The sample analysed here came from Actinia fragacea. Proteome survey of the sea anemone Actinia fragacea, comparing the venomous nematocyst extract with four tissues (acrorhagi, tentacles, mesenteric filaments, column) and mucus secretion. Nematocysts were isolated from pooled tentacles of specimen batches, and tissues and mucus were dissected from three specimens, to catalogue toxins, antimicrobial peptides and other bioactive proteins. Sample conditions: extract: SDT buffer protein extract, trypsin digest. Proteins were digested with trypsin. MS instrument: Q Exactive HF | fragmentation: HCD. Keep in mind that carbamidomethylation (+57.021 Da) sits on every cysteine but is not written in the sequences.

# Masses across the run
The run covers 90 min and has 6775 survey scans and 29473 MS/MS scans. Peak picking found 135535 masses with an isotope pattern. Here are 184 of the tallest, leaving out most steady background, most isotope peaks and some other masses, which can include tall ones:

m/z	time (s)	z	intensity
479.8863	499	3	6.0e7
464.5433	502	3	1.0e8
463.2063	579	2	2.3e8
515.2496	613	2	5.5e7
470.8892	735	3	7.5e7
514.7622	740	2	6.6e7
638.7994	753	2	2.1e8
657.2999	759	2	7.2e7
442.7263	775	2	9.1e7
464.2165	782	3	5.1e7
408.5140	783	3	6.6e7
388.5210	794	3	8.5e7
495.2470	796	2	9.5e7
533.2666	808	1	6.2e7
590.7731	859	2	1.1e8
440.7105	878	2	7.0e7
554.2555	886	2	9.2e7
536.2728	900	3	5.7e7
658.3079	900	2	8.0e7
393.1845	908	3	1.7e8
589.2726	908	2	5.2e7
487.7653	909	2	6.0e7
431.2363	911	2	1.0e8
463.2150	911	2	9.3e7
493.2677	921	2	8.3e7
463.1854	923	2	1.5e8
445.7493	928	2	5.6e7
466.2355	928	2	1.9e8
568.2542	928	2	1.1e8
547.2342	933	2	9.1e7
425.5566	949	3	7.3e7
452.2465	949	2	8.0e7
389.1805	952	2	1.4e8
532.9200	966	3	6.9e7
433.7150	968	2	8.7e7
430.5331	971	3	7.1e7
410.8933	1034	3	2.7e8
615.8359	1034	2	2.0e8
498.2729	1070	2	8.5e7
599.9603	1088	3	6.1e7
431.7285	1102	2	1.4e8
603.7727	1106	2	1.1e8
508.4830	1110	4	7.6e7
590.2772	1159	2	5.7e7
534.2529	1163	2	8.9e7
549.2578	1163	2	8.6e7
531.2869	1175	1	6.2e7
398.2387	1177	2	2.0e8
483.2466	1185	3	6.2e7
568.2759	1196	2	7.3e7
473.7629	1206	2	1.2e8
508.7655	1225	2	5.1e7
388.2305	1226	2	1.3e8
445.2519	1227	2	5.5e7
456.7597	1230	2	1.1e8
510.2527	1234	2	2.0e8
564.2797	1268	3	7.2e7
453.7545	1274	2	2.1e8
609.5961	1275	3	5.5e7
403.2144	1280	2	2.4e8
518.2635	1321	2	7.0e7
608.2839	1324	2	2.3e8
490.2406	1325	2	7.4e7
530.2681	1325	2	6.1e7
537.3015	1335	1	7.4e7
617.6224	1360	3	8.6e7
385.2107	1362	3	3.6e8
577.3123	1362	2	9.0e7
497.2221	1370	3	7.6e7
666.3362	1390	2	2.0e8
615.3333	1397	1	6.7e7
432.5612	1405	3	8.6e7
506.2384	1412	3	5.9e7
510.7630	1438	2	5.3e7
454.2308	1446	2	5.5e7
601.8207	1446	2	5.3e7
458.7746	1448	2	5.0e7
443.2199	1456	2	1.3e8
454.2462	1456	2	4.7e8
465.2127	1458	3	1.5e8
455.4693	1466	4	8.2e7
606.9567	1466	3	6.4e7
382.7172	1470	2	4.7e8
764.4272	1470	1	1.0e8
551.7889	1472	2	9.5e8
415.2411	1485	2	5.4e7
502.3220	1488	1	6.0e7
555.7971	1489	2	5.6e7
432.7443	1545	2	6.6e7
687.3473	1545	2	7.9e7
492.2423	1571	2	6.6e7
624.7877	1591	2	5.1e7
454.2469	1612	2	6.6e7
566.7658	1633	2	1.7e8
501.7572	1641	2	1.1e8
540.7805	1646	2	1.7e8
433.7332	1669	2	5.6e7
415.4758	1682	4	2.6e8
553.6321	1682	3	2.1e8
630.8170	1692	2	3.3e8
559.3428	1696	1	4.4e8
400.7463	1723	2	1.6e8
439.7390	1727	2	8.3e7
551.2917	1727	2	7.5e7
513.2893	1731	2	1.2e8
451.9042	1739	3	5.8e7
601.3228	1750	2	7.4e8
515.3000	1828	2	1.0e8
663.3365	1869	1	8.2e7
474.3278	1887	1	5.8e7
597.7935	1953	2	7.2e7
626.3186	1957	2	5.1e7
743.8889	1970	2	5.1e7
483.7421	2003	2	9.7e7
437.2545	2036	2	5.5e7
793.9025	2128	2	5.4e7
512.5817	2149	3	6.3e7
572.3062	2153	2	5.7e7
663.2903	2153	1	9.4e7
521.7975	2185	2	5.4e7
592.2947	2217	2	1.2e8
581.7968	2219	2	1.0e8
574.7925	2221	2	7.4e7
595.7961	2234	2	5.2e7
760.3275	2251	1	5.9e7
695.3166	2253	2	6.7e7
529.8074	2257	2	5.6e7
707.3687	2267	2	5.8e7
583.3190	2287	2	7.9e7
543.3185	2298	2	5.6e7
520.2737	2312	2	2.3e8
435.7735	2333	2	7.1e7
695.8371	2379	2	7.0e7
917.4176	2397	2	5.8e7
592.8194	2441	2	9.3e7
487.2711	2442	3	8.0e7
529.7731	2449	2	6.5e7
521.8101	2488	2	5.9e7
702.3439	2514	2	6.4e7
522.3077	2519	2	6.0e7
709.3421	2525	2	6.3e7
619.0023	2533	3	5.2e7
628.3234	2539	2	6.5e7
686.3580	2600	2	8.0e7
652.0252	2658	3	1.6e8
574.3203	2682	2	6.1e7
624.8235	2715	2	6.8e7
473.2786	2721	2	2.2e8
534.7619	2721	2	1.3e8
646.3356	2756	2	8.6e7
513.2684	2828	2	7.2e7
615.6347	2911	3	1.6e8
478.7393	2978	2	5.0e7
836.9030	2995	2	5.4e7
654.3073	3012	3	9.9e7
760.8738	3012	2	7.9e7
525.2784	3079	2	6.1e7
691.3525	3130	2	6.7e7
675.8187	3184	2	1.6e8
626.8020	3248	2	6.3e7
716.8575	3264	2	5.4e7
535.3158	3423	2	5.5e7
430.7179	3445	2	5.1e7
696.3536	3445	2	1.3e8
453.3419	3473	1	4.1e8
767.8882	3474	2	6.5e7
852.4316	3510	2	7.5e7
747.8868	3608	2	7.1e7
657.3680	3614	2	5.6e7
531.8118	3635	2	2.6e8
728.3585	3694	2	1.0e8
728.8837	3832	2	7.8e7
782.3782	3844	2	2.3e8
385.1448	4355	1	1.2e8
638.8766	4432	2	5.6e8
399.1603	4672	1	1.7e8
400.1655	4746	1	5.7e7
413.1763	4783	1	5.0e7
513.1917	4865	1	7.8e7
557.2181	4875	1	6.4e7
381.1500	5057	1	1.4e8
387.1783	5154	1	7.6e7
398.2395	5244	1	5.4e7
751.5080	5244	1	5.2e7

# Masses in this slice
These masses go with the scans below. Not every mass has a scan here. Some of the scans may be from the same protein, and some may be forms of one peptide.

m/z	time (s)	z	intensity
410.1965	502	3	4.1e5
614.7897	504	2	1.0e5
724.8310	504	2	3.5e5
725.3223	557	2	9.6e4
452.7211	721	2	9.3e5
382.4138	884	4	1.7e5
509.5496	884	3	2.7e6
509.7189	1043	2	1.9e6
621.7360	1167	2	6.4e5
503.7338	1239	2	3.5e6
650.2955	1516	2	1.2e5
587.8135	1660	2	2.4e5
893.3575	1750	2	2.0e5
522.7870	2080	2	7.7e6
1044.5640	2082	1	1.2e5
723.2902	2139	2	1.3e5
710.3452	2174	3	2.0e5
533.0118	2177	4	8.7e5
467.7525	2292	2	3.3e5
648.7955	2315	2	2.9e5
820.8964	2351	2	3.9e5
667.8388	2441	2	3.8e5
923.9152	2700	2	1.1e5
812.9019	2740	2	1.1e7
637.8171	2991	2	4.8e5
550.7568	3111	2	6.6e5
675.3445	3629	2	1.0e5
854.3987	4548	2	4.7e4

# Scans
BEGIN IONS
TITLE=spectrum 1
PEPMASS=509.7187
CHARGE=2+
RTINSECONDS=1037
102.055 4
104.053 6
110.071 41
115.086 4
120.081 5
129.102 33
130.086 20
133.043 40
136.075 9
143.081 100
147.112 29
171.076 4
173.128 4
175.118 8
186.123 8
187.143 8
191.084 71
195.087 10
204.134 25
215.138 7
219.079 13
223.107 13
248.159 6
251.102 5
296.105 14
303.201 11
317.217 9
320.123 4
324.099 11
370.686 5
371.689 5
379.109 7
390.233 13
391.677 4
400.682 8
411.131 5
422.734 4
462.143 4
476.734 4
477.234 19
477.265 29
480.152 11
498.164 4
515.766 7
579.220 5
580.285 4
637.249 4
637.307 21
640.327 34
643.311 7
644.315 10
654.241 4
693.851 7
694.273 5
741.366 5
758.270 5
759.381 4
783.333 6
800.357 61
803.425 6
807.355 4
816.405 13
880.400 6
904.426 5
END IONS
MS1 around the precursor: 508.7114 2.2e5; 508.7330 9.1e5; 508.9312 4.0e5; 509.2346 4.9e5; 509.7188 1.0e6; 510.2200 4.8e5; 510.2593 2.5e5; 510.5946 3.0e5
Peptide call: SMCYSSVGK (0.99)
Source protein: Metalloendopeptidase (LOC116305783, A0A6P8J1E2, Actinia tenebrosa)
Peak identities: 147.112 is y1, 204.134 is y2, 303.201 is y3, 390.233 is y4, 477.265 is y5, 640.327 is y6, 800.357 is y7, 400.682 is y7^2, 219.079 is b2, 379.109 is b3, 129.102 is y1-H2O, 130.086 is y1-NH3, 186.123 is y2-H2O, 783.333 is y7-NH3, 391.677 is y7-H2O^2, 191.084 is a2, 411.131 is internal CYS, 498.164 is internal CYSS, 104.053 is M immonium, 133.043 is C(cam) immonium, 136.075 is Y immonium

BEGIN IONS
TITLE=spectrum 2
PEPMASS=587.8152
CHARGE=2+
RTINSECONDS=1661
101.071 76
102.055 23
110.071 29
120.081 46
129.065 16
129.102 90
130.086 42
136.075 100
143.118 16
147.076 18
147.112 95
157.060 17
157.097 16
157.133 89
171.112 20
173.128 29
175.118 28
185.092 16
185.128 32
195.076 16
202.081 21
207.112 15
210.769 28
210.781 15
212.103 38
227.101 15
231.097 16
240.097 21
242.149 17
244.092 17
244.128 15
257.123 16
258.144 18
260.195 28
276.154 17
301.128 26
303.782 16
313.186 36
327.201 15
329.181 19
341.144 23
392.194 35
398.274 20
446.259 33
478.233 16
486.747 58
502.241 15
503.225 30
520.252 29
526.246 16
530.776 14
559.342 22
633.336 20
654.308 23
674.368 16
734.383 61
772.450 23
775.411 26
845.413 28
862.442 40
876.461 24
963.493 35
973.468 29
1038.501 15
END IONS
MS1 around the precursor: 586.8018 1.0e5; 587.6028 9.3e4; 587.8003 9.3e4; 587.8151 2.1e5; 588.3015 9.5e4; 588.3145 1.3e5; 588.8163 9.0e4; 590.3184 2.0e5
Peptide call: ALQQTIQNMK (0.99)
Source protein: A disintegrin and metalloproteinase with thrombospondin motifs 6-like (LOC116297716, A0A6P8HZR2, Actinia tenebrosa)
Peak identities: 147.112 is y1, 392.194 is y3, 520.252 is y4, 633.336 is y5, 734.383 is y6, 862.442 is y7, 185.128 is b2, 313.186 is b3, 129.102 is y1-H2O, 130.086 is y1-NH3, 502.241 is y4-H2O, 503.225 is y4-NH3, 845.413 is y7-NH3, 973.468 is y8-NH3, 486.747 is y8-H2O^2, 157.133 is a2, 101.071 is Q immonium
Apparently also in the isolation window: NPSTTDLGLEK, charge 2, m/z 587.80; its peaks: 212.103 is b2, 276.154 is y2, 446.259 is y4, 559.342 is y5, 674.368 is y6, 775.411 is y7, 876.461 is y8, 963.493 is y9

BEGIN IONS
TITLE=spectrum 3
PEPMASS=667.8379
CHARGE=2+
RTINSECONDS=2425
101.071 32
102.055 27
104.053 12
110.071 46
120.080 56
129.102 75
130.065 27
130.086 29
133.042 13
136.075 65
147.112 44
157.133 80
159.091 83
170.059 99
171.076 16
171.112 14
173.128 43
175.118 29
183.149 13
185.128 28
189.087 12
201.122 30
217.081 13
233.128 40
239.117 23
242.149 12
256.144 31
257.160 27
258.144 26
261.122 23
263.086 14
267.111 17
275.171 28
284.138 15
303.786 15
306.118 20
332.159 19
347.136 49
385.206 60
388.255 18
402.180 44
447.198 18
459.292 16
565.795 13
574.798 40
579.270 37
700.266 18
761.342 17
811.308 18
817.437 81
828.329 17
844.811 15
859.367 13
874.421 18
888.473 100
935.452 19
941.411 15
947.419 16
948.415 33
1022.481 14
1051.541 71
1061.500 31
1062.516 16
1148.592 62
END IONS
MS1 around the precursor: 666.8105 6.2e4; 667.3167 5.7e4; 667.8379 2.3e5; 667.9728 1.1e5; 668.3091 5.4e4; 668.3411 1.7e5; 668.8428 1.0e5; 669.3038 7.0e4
Peptide call: WPYAGTAEAIQK (0.99)
Source protein: ES1 protein homolog, mitochondrial-like (LOC116292009, A0A6P8HR42, Actinia tenebrosa)
Peak identities: 147.112 is y1, 275.171 is y2, 388.255 is y3, 459.292 is y4, 817.437 is y8, 888.473 is y9, 1051.541 is y10, 1148.592 is y11, 574.798 is y11^2, 284.138 is b2, 447.198 is b3, 947.419 is b9, 129.102 is y1-H2O, 130.086 is y1-NH3, 257.160 is y2-H2O, 258.144 is y2-NH3, 565.795 is y11-H2O^2, 256.144 is a2, 332.159 is internal PYA, 385.206 is internal AEAI, 101.071 is Q immonium, 102.055 is E immonium, 136.075 is Y immonium, 159.091 is W immonium

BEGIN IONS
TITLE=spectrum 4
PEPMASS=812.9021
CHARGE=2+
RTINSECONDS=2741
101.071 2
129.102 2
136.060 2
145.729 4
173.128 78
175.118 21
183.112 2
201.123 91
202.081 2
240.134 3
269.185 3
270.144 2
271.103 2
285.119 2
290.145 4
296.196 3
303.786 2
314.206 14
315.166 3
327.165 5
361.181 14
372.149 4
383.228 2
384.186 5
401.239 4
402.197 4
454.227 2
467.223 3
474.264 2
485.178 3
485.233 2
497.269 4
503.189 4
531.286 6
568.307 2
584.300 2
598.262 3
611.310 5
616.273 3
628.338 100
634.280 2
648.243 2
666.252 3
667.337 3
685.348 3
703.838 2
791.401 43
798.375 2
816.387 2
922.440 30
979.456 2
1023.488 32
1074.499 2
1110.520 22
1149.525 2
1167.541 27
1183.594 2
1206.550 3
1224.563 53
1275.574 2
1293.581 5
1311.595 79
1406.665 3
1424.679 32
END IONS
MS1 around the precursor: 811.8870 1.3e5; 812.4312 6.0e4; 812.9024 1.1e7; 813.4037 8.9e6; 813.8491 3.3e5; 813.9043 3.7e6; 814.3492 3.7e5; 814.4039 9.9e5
Peptide call: LSLSPNMNTYLTDR (0.85); else LSLSNPMNTYLTDR (0.05)
Two adjacent residues could be the other way round.
Source protein: Allatostatin-A receptor-like (LOC116298286, A0A6P8I1X3, Actinia tenebrosa)
Peak identities under the best match: 175.118 is y1, 290.145 is y2, 667.337 is y5, 1224.563 is y10, 1311.595 is y11, 1424.679 is y12, 201.123 is b2, 314.206 is b3, 401.239 is b4, 1206.550 is y10-H2O, 1293.581 is y11-H2O, 1406.665 is y12-H2O, 703.838 is y12-H2O^2, 183.112 is b2-H2O, 296.196 is b3-H2O, 383.228 is b4-H2O, 173.128 is a2

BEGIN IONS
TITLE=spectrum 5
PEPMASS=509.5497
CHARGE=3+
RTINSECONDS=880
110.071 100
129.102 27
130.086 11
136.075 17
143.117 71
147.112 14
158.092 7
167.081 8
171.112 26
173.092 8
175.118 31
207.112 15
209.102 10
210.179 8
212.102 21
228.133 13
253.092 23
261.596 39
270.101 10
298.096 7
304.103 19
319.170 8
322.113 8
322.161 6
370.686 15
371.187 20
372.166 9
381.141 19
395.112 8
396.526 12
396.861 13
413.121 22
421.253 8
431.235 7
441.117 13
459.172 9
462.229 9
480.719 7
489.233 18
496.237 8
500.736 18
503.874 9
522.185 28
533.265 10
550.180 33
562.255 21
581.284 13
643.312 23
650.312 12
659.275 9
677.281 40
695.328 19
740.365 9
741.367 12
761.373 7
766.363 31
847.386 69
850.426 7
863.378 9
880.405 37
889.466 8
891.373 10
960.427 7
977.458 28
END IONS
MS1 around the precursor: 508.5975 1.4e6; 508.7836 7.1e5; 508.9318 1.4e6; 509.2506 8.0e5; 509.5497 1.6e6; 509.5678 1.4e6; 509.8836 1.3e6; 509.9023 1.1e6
Peptide call: HDCHPNANCFVR (0.99)
Source protein: Uncharacterized protein LOC116306668 (LOC116306668, A0A6P8IYL8, Actinia tenebrosa)
Peak identities: 175.118 is y1, 421.253 is y3, 581.284 is y4, 695.328 is y5, 766.363 is y6, 880.405 is y7, 977.458 is y8, 489.233 is y8^2, 253.092 is b2, 413.121 is b3, 550.180 is b4, 381.141 is b6^2, 158.092 is y1-NH3, 863.378 is y7-NH3, 960.427 is y8-NH3, 480.719 is y8-NH3^2, 395.112 is b3-H2O, 522.185 is a4, 503.874 is prec-NH3^3, 110.071 is H immonium

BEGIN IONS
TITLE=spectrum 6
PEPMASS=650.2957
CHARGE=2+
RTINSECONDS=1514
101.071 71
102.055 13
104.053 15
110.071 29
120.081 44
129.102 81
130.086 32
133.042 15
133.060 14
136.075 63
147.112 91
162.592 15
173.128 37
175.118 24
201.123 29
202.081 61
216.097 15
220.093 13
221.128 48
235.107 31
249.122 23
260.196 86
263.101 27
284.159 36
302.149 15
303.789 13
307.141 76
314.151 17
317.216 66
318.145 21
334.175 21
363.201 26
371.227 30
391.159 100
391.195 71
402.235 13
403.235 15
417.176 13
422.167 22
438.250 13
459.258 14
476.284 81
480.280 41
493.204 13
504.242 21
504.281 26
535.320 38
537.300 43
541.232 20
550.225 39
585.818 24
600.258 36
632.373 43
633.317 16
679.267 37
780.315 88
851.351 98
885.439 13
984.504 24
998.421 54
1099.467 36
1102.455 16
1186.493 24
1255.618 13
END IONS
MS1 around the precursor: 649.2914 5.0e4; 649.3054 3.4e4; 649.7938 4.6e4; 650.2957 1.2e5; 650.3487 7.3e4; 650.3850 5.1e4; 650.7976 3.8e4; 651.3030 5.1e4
Peptide call: LSTFATEGADCK (0.99)
Source protein: ES1 protein homolog, mitochondrial-like (LOC116292009, A0A6P8HR42, Actinia tenebrosa)
Peak identities: 147.112 is y1, 307.141 is y2, 422.167 is y3, 493.204 is y4, 550.225 is y5, 679.267 is y6, 780.315 is y7, 851.351 is y8, 998.421 is y9, 1099.467 is y10, 1186.493 is y11, 201.123 is b2, 129.102 is y1-H2O, 130.086 is y1-NH3, 417.176 is y8-H2O^2, 541.232 is y10-H2O^2, 284.159 is b3-H2O, 173.128 is a2, 102.055 is E immonium, 120.081 is F immonium, 133.042 is C(cam) immonium

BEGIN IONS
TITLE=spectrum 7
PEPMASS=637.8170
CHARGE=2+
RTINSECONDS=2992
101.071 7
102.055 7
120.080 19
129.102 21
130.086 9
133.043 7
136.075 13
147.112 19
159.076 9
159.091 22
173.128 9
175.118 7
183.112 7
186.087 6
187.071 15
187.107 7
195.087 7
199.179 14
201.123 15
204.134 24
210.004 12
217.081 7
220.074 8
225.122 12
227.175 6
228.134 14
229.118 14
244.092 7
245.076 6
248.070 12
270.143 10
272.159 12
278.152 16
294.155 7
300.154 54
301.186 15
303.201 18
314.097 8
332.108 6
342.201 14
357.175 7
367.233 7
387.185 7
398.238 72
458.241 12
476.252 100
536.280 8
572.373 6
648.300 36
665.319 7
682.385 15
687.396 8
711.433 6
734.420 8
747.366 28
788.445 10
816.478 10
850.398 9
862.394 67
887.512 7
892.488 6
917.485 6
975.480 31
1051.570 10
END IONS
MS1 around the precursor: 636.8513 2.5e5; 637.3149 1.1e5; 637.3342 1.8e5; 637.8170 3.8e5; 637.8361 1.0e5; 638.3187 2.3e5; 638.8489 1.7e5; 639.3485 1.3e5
Peptide call: ADLLDVGDPTMK (0.99)
Source protein: Uncharacterized protein LOC116293809 (LOC116293809, A0A6P8HL71, Actinia tenebrosa)
Peak identities: 147.112 is y1, 278.152 is y2, 476.252 is y4, 648.300 is y6, 747.366 is y7, 862.394 is y8, 975.480 is y9, 187.071 is b2, 300.154 is b3, 129.102 is y1-H2O, 130.086 is y1-NH3, 458.241 is y4-H2O, 159.076 is a2, 272.159 is a3, 199.179 is internal LL-CO, 201.123 is internal DL-CO, 227.175 is internal LL, 229.118 is internal DL, 342.201 is internal DLL

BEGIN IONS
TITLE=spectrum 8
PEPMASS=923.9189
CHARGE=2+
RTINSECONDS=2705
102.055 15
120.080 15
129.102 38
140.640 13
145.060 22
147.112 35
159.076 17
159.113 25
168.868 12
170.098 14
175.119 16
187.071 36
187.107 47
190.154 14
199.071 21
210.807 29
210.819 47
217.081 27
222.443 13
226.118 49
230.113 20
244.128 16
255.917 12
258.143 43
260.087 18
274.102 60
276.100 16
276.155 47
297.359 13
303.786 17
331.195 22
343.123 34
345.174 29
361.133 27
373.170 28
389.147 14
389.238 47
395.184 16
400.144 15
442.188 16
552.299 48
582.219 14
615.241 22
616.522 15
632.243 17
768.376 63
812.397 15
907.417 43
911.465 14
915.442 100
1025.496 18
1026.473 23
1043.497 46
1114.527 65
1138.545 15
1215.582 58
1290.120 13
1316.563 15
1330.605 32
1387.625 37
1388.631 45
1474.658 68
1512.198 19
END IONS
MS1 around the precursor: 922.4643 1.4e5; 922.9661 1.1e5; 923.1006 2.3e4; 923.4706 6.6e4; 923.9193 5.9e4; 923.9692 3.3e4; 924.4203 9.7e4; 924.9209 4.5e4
Peptide call: VSGESGDTAQFSEYIEK (0.99)
Source protein: Proteasome subunit beta (LOC116289355, A0A6P8HAD0, Actinia tenebrosa)
Peak identities: 147.112 is y1, 276.155 is y2, 389.238 is y3, 552.299 is y4, 768.376 is y6, 915.442 is y7, 1043.497 is y8, 1114.527 is y9, 1215.582 is y10, 1330.605 is y11, 1387.625 is y12, 1474.658 is y13, 187.107 is b2, 244.128 is b3, 373.170 is b4, 632.243 is b7, 129.102 is y1-H2O, 258.143 is y2-H2O, 1025.496 is y8-H2O, 1026.473 is y8-NH3, 226.118 is b3-H2O, 442.188 is b5-H2O, 159.113 is a2, 345.174 is a4, 145.060 is internal SG, 159.076 is internal GE-CO, 187.071 is internal GE, 199.071 is internal ES-H2O, 217.081 is internal ES, 260.087 is internal SGD, 274.102 is internal SGE, 361.133 is internal SGES, 102.055 is E immonium, 120.080 is F immonium, 1388.631 is y12 13C

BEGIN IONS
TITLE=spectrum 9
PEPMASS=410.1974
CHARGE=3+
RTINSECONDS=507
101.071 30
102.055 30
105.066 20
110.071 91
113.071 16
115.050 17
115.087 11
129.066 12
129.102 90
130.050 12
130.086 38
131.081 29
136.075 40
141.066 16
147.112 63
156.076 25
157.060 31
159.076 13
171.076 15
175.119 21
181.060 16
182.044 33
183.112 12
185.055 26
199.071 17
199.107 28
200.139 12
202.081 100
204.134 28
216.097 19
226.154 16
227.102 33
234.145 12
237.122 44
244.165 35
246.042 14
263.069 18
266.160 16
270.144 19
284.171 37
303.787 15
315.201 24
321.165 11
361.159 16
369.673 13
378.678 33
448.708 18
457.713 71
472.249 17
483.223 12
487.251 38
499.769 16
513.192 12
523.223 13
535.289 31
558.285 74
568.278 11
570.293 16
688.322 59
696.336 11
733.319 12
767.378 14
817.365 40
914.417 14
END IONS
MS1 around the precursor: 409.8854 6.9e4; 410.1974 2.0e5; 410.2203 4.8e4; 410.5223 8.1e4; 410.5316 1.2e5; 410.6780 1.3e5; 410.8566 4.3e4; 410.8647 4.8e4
Peptide call: SNIPESESTHK (0.99)
Source protein: A disintegrin and metalloproteinase with thrombospondin motifs 6-like (LOC116297716, A0A6P8HZR2, Actinia tenebrosa)
Peak identities: 147.112 is y1, 284.171 is y2, 472.249 is y4, 688.322 is y6, 817.365 is y7, 914.417 is y8, 457.713 is y8^2, 202.081 is b2, 129.102 is y1-H2O, 130.086 is y1-NH3, 266.160 is y2-H2O, 448.708 is y8-H2O^2, 185.055 is b2-NH3, 102.055 is E immonium, 110.071 is H immonium

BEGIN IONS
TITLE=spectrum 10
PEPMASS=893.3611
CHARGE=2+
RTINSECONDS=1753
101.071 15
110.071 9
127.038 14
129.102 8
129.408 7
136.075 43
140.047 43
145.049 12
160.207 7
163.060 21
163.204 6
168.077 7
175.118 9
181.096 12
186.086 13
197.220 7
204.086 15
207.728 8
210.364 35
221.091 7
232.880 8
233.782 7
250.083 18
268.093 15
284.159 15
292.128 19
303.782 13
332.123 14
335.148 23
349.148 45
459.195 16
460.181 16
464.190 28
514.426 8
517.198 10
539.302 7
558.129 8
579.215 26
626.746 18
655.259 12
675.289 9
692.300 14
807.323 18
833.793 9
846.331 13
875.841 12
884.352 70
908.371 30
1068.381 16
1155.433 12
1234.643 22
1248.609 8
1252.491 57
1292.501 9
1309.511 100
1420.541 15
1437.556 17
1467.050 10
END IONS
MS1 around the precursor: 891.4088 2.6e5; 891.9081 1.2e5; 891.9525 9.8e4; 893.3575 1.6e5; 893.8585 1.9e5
Peptide call: QGYQGPSCTDIDECR (0.99)
Source protein: Uncharacterized protein LOC116306668 (LOC116306668, A0A6P8IYL8, Actinia tenebrosa)
Peak identities: 175.118 is y1, 335.148 is y2, 464.190 is y3, 579.215 is y4, 692.300 is y5, 807.323 is y6, 908.371 is y7, 1155.433 is y9, 1252.491 is y10, 626.746 is y10^2, 1309.511 is y11, 655.259 is y11^2, 1437.556 is y12, 186.086 is b2, 349.148 is b3, 1420.541 is y12-NH3, 168.077 is b2-H2O, 332.123 is b3-NH3, 459.195 is b4-H2O, 460.181 is b4-NH3, 517.198 is b5-NH3, 101.071 is a1, 884.352 is prec-H2O^2, 221.091 is internal GY, 292.128 is internal YQ, 136.075 is Y immonium

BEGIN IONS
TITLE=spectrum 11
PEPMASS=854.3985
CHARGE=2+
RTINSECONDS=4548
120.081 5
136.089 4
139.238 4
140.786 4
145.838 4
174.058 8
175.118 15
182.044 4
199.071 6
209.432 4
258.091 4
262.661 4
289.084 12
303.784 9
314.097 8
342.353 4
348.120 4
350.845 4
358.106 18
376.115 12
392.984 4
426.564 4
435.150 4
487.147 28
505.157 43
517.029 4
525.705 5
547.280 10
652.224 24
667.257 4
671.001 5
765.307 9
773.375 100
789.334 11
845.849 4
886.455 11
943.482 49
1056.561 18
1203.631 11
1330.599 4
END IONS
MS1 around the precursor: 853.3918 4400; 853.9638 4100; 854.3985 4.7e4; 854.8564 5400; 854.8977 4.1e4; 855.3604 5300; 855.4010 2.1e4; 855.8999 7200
Peptide call: (ac)-MDSEFLGIPEGSLDR (0.99)
Source protein: Guanine nucleotide exchange factor for Rab-3A-like (LOC116300232, A0A6P8IE66, Actinia tenebrosa)
Peak identities: 175.118 is y1, 547.280 is y5, 773.375 is y7, 886.455 is y8, 943.482 is y9, 1056.561 is y10, 1203.631 is y11, 174.058 is b1, 289.084 is b2, 376.115 is b3, 505.157 is b4, 652.224 is b5, 765.307 is b6, 358.106 is b3-H2O, 487.147 is b4-H2O, 348.120 is a3, 120.081 is F immonium

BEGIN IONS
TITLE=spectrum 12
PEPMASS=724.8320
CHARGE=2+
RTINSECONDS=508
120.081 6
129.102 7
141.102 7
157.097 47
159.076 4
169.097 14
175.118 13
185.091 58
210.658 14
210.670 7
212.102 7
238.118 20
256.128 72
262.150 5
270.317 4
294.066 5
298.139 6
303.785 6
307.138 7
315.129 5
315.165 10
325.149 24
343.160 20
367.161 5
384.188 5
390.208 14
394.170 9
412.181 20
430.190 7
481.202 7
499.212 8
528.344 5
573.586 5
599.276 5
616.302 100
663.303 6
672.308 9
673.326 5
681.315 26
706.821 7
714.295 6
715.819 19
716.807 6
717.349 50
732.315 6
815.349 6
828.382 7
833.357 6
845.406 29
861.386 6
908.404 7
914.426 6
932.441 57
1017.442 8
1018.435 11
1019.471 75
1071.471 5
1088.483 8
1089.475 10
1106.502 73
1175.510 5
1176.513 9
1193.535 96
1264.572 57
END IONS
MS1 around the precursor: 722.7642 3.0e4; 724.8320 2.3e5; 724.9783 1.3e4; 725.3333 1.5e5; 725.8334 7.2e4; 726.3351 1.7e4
Peptide call: SPASSSSQTPEQSR (0.99)
Source protein: Lamin-A-like isoform X2 (LOC116306100, A0A6P8IXY5, Actinia tenebrosa)
Peak identities: 175.118 is y1, 262.150 is y2, 390.208 is y3, 616.302 is y5, 717.349 is y6, 845.406 is y7, 932.441 is y8, 1019.471 is y9, 1106.502 is y10, 1193.535 is y11, 1264.572 is y12, 681.315 is y13^2, 185.091 is b2, 256.128 is b3, 343.160 is b4, 430.190 is b5, 732.315 is b8, 833.357 is b9, 599.276 is y5-NH3, 828.382 is y7-NH3, 914.426 is y8-H2O, 1088.483 is y10-H2O, 1089.475 is y10-NH3, 1176.513 is y11-NH3, 672.308 is y13-H2O^2, 238.118 is b3-H2O, 325.149 is b4-H2O, 412.181 is b5-H2O, 499.212 is b6-H2O, 815.349 is b9-H2O, 157.097 is a2, 315.165 is a4, 715.819 is prec-H2O^2, 141.102 is internal PA-CO, 159.076 is internal AS, 169.097 is internal PA

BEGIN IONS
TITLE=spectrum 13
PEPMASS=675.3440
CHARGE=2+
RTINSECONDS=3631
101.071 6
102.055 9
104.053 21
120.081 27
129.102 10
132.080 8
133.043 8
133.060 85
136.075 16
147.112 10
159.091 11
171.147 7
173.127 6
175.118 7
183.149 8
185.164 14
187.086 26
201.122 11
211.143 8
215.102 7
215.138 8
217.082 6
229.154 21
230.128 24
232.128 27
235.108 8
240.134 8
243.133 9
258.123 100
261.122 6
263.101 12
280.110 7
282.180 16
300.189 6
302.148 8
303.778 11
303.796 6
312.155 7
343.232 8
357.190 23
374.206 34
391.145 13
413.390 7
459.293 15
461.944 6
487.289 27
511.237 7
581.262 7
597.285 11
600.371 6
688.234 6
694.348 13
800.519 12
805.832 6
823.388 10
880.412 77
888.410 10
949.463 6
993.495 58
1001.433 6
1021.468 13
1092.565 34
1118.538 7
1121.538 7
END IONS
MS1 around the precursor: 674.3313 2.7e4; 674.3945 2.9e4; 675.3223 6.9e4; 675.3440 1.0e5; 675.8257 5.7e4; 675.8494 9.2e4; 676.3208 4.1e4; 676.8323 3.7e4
Peptide call: AWVLGEIENYR (0.99)
Source protein: Metalloendopeptidase (LOC116305783, A0A6P8J1E2, Actinia tenebrosa)
Peak identities: 175.118 is y1, 581.262 is y4, 694.348 is y5, 823.388 is y6, 880.412 is y7, 993.495 is y8, 1092.565 is y9, 258.123 is b2, 357.190 is b3, 230.128 is a2, 102.055 is E immonium, 136.075 is Y immonium, 159.091 is W immonium

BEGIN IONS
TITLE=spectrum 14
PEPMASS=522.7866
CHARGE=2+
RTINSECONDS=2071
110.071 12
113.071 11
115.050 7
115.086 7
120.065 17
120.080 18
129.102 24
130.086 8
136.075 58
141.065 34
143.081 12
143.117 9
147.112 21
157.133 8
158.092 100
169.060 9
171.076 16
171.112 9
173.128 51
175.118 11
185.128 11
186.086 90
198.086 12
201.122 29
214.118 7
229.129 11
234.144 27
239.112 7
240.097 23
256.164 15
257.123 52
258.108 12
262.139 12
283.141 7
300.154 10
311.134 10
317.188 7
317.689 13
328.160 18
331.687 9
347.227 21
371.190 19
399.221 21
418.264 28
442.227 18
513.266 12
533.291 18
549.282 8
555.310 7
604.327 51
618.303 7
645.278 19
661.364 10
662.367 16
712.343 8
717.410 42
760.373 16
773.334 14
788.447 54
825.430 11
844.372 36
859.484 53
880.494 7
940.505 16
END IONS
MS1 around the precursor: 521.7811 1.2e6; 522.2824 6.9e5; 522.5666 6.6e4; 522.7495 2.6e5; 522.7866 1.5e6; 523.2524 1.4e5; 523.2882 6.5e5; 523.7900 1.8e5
Peptide call: NAVDLNIASK (0.98)
Source protein: RNA-directed DNA polymerase (LOC116288951, A0A6P8H849, Actinia tenebrosa)
Peak identities: 147.112 is y1, 234.144 is y2, 418.264 is y4, 859.484 is y8, 186.086 is b2, 513.266 is b5, 129.102 is y1-H2O, 130.086 is y1-NH3, 169.060 is b2-NH3, 158.092 is a2, 399.221 is internal AVDL, 442.227 is internal VDLN

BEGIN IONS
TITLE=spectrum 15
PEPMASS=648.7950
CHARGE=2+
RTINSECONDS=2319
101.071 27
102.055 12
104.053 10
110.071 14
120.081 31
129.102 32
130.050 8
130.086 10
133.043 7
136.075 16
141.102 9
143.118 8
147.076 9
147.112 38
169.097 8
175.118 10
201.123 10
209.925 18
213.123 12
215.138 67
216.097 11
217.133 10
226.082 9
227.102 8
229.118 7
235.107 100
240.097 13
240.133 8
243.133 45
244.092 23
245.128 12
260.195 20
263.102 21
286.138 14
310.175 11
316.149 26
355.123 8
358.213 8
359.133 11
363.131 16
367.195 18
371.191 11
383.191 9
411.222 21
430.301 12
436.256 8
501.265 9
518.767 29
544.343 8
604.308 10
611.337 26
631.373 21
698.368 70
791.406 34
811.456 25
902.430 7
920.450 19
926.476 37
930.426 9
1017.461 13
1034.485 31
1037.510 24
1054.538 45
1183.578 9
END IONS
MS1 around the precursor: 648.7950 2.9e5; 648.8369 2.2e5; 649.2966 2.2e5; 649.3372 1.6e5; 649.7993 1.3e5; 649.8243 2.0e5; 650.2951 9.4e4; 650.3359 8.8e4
Peptide call: DFNECSNGILK (0.99)
Source protein: Uncharacterized protein LOC116306668 (LOC116306668, A0A6P8IYL8, Actinia tenebrosa)
Peak identities: 147.112 is y1, 260.195 is y2, 430.301 is y4, 544.343 is y5, 631.373 is y6, 791.406 is y7, 920.450 is y8, 1034.485 is y9, 263.102 is b2, 129.102 is y1-H2O, 130.086 is y1-NH3, 902.430 is y8-H2O, 1017.461 is y9-NH3, 359.133 is b3-H2O, 235.107 is a2, 102.055 is E immonium, 120.081 is F immonium, 133.043 is C(cam) immonium

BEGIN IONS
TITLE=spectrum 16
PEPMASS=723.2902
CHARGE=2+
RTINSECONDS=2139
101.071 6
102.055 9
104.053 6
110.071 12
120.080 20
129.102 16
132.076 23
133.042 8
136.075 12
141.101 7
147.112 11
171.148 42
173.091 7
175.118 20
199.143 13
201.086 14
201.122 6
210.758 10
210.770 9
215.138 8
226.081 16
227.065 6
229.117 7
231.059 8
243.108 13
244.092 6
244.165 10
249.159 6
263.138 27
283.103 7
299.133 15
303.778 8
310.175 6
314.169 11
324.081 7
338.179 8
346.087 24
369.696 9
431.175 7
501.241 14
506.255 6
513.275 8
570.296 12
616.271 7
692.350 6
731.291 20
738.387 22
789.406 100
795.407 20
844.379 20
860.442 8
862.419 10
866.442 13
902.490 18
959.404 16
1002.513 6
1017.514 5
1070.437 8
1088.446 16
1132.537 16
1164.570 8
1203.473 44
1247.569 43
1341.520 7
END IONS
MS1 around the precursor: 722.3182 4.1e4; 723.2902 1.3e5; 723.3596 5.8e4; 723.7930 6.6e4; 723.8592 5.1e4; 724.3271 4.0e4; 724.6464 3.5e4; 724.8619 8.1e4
Peptide call: NQDEDLDDYYR (0.99)
Source protein: Uncharacterized protein LOC116305140 isoform X1 (LOC116305140, A0A6P8IYC6, Actinia tenebrosa)
Peak identities: 175.118 is y1, 338.179 is y2, 501.241 is y3, 616.271 is y4, 731.291 is y5, 844.379 is y6, 959.404 is y7, 1088.446 is y8, 1203.473 is y9, 243.108 is b2, 1070.437 is y8-H2O, 226.081 is b2-NH3, 101.071 is Q immonium, 102.055 is E immonium, 136.075 is Y immonium

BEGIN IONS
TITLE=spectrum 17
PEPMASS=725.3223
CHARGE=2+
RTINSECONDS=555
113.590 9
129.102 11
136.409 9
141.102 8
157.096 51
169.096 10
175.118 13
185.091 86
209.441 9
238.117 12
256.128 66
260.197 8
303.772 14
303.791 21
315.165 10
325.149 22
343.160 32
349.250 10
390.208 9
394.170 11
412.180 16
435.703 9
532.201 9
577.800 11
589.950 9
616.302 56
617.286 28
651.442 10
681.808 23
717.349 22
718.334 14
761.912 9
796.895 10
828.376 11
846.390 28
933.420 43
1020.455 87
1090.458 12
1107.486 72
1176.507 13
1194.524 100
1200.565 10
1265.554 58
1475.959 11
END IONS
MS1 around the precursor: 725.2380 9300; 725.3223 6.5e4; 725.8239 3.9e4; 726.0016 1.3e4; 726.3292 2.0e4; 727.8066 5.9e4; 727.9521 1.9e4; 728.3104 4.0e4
Against scan 12, the neutral mass is about 0.98 Da heavier. The peaks in common include that scan's b2, b3, b4, y1, y3, y5 and y6. Shifted by that mass: that scan's y7 to 846.390, y8 to 933.420, y9 to 1020.455, y10 to 1107.486, y11 to 1194.524.
Peptide call: SPASSSSQ(deam)TPEQSR (0.95)
Source protein: Lamin-A-like isoform X2 (LOC116306100, A0A6P8IXY5, Actinia tenebrosa)
Peak identities: 175.118 is y1, 390.208 is y3, 616.302 is y5, 717.349 is y6, 846.390 is y7, 933.420 is y8, 1020.455 is y9, 1107.486 is y10, 1194.524 is y11, 1265.554 is y12, 681.808 is y13^2, 185.091 is b2, 256.128 is b3, 343.160 is b4, 828.376 is y7-H2O, 1090.458 is y10-NH3, 1176.507 is y11-H2O, 238.117 is b3-H2O, 325.149 is b4-H2O, 412.180 is b5-H2O, 157.096 is a2, 315.165 is a4, 141.102 is internal PA-CO, 169.096 is internal PA

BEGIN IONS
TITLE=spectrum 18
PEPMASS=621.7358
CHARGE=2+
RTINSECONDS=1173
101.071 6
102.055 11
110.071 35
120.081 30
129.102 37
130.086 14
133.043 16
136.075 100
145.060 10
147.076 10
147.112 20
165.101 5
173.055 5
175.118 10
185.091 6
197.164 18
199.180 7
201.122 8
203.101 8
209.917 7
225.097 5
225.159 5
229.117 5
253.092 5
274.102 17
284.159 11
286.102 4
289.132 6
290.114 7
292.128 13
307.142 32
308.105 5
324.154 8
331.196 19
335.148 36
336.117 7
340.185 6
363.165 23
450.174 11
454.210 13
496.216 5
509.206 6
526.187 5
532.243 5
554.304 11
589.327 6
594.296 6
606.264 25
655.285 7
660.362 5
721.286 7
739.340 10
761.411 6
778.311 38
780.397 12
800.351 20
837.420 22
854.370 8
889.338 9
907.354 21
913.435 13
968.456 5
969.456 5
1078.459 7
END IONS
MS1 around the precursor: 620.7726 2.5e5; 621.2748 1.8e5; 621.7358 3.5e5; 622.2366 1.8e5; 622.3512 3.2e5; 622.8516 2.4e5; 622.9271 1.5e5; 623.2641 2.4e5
Peptide call: DGYEGDGVDCR (0.99)
Source protein: Uncharacterized protein LOC116306668 (LOC116306668, A0A6P8IYL8, Actinia tenebrosa)
Peak identities: 175.118 is y1, 335.148 is y2, 450.174 is y3, 606.264 is y5, 721.286 is y6, 778.311 is y7, 907.354 is y8, 173.055 is b2, 336.117 is b3, 889.338 is y8-H2O, 145.060 is a2, 102.055 is E immonium, 133.043 is C(cam) immonium, 136.075 is Y immonium
Apparently also in the isolation window: SGEMGPEGPAGPR, charge 2, m/z 621.28; its peaks: 274.102 is b3, 554.304 is y6, 780.397 is y8, 837.420 is y9, 968.456 is y10

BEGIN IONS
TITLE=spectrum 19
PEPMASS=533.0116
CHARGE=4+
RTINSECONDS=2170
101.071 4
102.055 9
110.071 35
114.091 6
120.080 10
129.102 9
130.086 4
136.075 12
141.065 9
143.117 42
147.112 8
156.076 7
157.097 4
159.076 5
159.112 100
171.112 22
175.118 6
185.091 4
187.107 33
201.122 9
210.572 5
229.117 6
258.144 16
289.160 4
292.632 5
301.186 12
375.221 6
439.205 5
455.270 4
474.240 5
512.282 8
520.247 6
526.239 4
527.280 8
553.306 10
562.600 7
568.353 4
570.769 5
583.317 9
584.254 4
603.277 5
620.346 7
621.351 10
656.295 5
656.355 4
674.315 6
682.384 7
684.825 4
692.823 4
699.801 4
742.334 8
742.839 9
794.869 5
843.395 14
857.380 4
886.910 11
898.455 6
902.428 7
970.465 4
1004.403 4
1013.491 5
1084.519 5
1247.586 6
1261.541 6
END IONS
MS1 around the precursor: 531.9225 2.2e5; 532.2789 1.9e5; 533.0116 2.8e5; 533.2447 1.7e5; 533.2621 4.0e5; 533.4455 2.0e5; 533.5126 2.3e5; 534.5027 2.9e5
Peptide call: SVAVSPGFHYADSEVAHVEK (0.99)
Source protein: Uncharacterized protein LOC116298724 (LOC116298724, A0A6P8IBY6, Actinia tenebrosa)
Peak identities: 147.112 is y1, 375.221 is y3, 512.282 is y4, 583.317 is y5, 682.384 is y6, 898.455 is y8, 1013.491 is y9, 1084.519 is y10, 1247.586 is y11, 692.823 is y12^2, 794.869 is y14^2, 843.395 is y15^2, 562.600 is y15^3, 886.910 is y16^2, 187.107 is b2, 258.144 is b3, 129.102 is y1-H2O, 130.086 is y1-NH3, 159.112 is a2, 143.117 is internal VA-CO, 157.097 is internal SP-CO, 171.112 is internal VA, 185.091 is internal SP, 201.122 is internal EV-CO, 229.117 is internal EV, 439.205 is internal PGFH, 102.055 is E immonium, 110.071 is H immonium, 120.080 is F immonium, 136.075 is Y immonium

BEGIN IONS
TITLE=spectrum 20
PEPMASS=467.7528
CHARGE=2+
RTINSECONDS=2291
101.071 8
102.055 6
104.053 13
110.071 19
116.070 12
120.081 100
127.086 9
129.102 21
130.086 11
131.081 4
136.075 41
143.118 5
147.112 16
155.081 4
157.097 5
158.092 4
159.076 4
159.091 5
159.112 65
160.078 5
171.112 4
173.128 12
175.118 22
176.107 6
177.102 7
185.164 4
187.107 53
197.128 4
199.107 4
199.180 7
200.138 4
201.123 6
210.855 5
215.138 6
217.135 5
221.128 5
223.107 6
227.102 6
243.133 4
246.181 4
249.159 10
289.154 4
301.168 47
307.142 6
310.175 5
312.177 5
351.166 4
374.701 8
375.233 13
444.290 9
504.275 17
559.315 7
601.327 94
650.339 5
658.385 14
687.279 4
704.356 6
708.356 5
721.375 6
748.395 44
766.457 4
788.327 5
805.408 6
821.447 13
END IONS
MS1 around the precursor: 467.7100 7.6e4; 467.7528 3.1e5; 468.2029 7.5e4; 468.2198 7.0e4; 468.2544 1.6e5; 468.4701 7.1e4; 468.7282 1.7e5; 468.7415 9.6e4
Peptide call: SVFPESLR (0.99)
Source protein: Uncharacterized protein LOC116292757 (LOC116292757, A0A6P8HHW8, Actinia tenebrosa)
Peak identities: 175.118 is y1, 375.233 is y3, 504.275 is y4, 601.327 is y5, 301.168 is y5^2, 748.395 is y6, 374.701 is y6^2, 187.107 is b2, 158.092 is y1-NH3, 159.112 is a2, 173.128 is internal SL-CO, 199.107 is internal PE-CO, 201.123 is internal SL, 227.102 is internal PE, 102.055 is E immonium, 120.081 is F immonium

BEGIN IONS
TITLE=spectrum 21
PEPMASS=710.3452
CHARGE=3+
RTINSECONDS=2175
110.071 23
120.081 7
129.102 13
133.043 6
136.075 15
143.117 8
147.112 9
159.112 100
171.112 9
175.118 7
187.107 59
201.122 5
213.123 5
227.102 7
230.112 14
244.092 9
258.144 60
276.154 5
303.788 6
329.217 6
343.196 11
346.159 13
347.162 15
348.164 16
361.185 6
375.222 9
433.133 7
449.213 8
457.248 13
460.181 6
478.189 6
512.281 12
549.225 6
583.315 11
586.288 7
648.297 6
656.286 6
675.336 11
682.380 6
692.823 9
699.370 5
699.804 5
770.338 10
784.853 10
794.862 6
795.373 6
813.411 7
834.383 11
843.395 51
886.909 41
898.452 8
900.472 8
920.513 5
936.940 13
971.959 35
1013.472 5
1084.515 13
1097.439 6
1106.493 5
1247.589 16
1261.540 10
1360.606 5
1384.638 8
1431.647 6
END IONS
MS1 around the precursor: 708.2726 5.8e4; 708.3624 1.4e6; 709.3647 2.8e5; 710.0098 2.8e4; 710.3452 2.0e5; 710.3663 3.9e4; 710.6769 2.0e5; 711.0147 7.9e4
Same neutral mass as scan 19, in a different charge state and at about the same time. The peaks in common include scan 19's y8, y9, y10, y11, y12^2, y14^2, y15^2 and y16^2.
Peptide call: SVAVSPGFHYADSEVAHVEK (0.99)
Source protein: Uncharacterized protein LOC116298724 (LOC116298724, A0A6P8IBY6, Actinia tenebrosa)
Peak identities: 147.112 is y1, 276.154 is y2, 375.222 is y3, 512.281 is y4, 583.315 is y5, 682.380 is y6, 898.452 is y8, 1013.472 is y9, 1084.515 is y10, 1247.589 is y11, 1384.638 is y12, 692.823 is y12^2, 794.862 is y14^2, 843.395 is y15^2, 886.909 is y16^2, 971.959 is y18^2, 187.107 is b2, 258.144 is b3, 129.102 is y1-H2O, 834.383 is y15-H2O^2, 159.112 is a2, 143.117 is internal VA-CO, 171.112 is internal VA, 110.071 is H immonium, 120.081 is F immonium, 136.075 is Y immonium

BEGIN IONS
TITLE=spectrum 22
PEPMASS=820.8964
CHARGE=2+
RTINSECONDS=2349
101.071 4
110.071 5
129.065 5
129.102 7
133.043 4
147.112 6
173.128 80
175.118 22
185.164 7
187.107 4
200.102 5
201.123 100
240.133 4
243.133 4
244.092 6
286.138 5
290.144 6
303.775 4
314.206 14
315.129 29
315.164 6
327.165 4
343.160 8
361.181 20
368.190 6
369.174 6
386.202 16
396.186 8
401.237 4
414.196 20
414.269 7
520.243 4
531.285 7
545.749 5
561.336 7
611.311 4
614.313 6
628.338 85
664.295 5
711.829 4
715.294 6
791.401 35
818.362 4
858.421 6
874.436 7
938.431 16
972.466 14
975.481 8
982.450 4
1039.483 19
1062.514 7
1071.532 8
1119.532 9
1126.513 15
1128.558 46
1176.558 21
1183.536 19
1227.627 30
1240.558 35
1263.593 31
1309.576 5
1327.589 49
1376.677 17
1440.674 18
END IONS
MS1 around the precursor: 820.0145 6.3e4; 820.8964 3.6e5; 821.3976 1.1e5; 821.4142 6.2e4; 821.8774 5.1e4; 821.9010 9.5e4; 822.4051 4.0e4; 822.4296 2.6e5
Compared with scan 4, the neutral mass is about 15.99 Da heavier. Shared peaks include scan 4's b2, b3, b4, y1 and y2. Moved by the same mass: scan 4's y10 to 1240.558, y11 to 1327.589, y12 to 1440.674.
Peptide call: LSLSPNM(ox)NTYLTDR (0.90)
Source protein: Allatostatin-A receptor-like (LOC116298286, A0A6P8I1X3, Actinia tenebrosa)
Peak identities: 175.118 is y1, 290.144 is y2, 1240.558 is y10, 1327.589 is y11, 664.295 is y11^2, 1440.674 is y12, 201.123 is b2, 314.206 is b3, 401.237 is b4, 1176.558 is y10-CH4SO, 1263.593 is y11-CH4SO, 1309.576 is y11-H2O, 1376.677 is y12-CH4SO, 711.829 is y12-H2O^2, 173.128 is a2
Apparently also in the isolation window: AGADVVGVNCHFGPIK, charge 2, m/z 820.91; its peaks: 129.065 is b2, 147.112 is y1, 200.102 is b3, 315.129 is b4, 414.196 is b5, 414.269 is y4, 561.336 is y5, 858.421 is y7, 972.466 is y8, 1071.532 is y9, 1128.558 is y10, 1227.627 is y11

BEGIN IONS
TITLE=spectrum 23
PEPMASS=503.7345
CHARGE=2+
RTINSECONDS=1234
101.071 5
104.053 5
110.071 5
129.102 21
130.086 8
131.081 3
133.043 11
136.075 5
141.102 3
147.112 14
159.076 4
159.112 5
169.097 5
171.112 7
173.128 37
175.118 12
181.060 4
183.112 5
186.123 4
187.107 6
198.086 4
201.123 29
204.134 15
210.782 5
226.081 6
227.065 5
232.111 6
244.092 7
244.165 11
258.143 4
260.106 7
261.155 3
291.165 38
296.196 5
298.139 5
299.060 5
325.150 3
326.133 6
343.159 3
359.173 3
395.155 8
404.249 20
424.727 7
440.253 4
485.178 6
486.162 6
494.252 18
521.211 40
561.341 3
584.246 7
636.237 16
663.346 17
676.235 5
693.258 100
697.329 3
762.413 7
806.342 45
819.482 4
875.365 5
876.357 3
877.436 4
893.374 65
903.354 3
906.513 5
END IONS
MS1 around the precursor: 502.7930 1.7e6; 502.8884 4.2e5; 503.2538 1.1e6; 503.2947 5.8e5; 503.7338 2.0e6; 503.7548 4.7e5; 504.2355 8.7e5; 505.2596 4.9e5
Peptide call: ISIGDGCER (0.99)
Source protein: Metalloendopeptidase (LOC116305783, A0A6P8J1E2, Actinia tenebrosa)
Peak identities: 175.118 is y1, 521.211 is y4, 636.237 is y5, 693.258 is y6, 806.342 is y7, 893.374 is y8, 201.123 is b2, 676.235 is y6-NH3, 875.365 is y8-H2O, 183.112 is b2-H2O, 296.196 is b3-H2O, 173.128 is a2, 171.112 is internal IG, 258.143 is internal SIG, 343.159 is internal IGDG, 133.043 is C(cam) immonium

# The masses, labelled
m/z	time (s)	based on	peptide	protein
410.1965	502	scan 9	SNIPESESTHK	A disintegrin and metalloproteinase with thrombospondin motifs 6-like (A0A6P8HZR2)
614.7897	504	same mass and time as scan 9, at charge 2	SNIPESESTHK	A disintegrin and metalloproteinase with thrombospondin motifs 6-like (A0A6P8HZR2)
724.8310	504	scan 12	SPASSSSQTPEQSR	Lamin-A-like isoform X2 (A0A6P8IXY5)
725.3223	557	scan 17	SPASSSSQ(deam)TPEQSR	Lamin-A-like isoform X2 (A0A6P8IXY5)
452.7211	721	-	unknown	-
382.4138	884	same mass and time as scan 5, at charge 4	HDCHPNANCFVR	Uncharacterized protein LOC116306668 (A0A6P8IYL8)
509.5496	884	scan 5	HDCHPNANCFVR	Uncharacterized protein LOC116306668 (A0A6P8IYL8)
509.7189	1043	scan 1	SMCYSSVGK	Metalloendopeptidase (A0A6P8J1E2)
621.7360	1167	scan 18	DGYEGDGVDCR	Uncharacterized protein LOC116306668 (A0A6P8IYL8)
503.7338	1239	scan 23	ISIGDGCER	Metalloendopeptidase (A0A6P8J1E2)
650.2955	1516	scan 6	LSTFATEGADCK	ES1 protein homolog, mitochondrial-like (A0A6P8HR42)
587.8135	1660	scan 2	ALQQTIQNMK	A disintegrin and metalloproteinase with thrombospondin motifs 6-like (A0A6P8HZR2)
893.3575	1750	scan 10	QGYQGPSCTDIDECR	Uncharacterized protein LOC116306668 (A0A6P8IYL8)
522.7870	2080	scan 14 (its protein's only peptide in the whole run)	NAVDLNIASK	RNA-directed DNA polymerase (A0A6P8H849) (rests on one peptide)
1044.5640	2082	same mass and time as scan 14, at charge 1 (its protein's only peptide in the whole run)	NAVDLNIASK	RNA-directed DNA polymerase (A0A6P8H849) (rests on one peptide)
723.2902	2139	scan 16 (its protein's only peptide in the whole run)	NQDEDLDDYYR	Uncharacterized protein LOC116305140 isoform X1 (A0A6P8IYC6) (rests on one peptide)
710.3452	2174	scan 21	SVAVSPGFHYADSEVAHVEK	Uncharacterized protein LOC116298724 (A0A6P8IBY6)
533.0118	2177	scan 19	SVAVSPGFHYADSEVAHVEK	Uncharacterized protein LOC116298724 (A0A6P8IBY6)
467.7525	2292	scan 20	SVFPESLR	Uncharacterized protein LOC116292757 (A0A6P8HHW8)
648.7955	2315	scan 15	DFNECSNGILK	Uncharacterized protein LOC116306668 (A0A6P8IYL8)
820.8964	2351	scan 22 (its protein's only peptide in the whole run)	LSLSPNM(ox)NTYLTDR	Allatostatin-A receptor-like (A0A6P8I1X3) (rests on one peptide)
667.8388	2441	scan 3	WPYAGTAEAIQK	ES1 protein homolog, mitochondrial-like (A0A6P8HR42)
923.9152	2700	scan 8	VSGESGDTAQFSEYIEK	Proteasome subunit beta (A0A6P8HAD0)
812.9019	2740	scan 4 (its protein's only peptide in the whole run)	LSLSPNMNTYLTDR	Allatostatin-A receptor-like (A0A6P8I1X3) (rests on one peptide)
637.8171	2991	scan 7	ADLLDVGDPTMK	Uncharacterized protein LOC116293809 (A0A6P8HL71)
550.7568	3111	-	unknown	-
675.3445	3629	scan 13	AWVLGEIENYR	Metalloendopeptidase (A0A6P8J1E2)
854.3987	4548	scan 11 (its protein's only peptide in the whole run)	(ac)-MDSEFLGIPEGSLDR	Guanine nucleotide exchange factor for Rab-3A-like (A0A6P8IE66) (rests on one peptide)

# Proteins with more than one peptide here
- Scans 1, 13 and 23: 3 peptides of Metalloendopeptidase (LOC116305783, A0A6P8J1E2, Actinia tenebrosa). These scans cover residues 95-105, 260-268 and 275-283 of its 404 residues.
- Scans 2 and 9: 2 peptides of A disintegrin and metalloproteinase with thrombospondin motifs 6-like (LOC116297716, A0A6P8HZR2, Actinia tenebrosa). These scans cover residues 1344-1354 and 1395-1404 of its 1514 residues.
- Scans 3 and 6: 2 peptides of ES1 protein homolog, mitochondrial-like (LOC116292009, A0A6P8HR42, Actinia tenebrosa). These scans cover residues 125-136 and 187-198 of its 250 residues.
- Scans 5, 10, 15 and 18: 4 peptides of Uncharacterized protein LOC116306668 (LOC116306668, A0A6P8IYL8, Actinia tenebrosa). These scans cover residues 1574-1585, 1838-1852, 2613-2623 and 2643-2653 of its 3070 residues.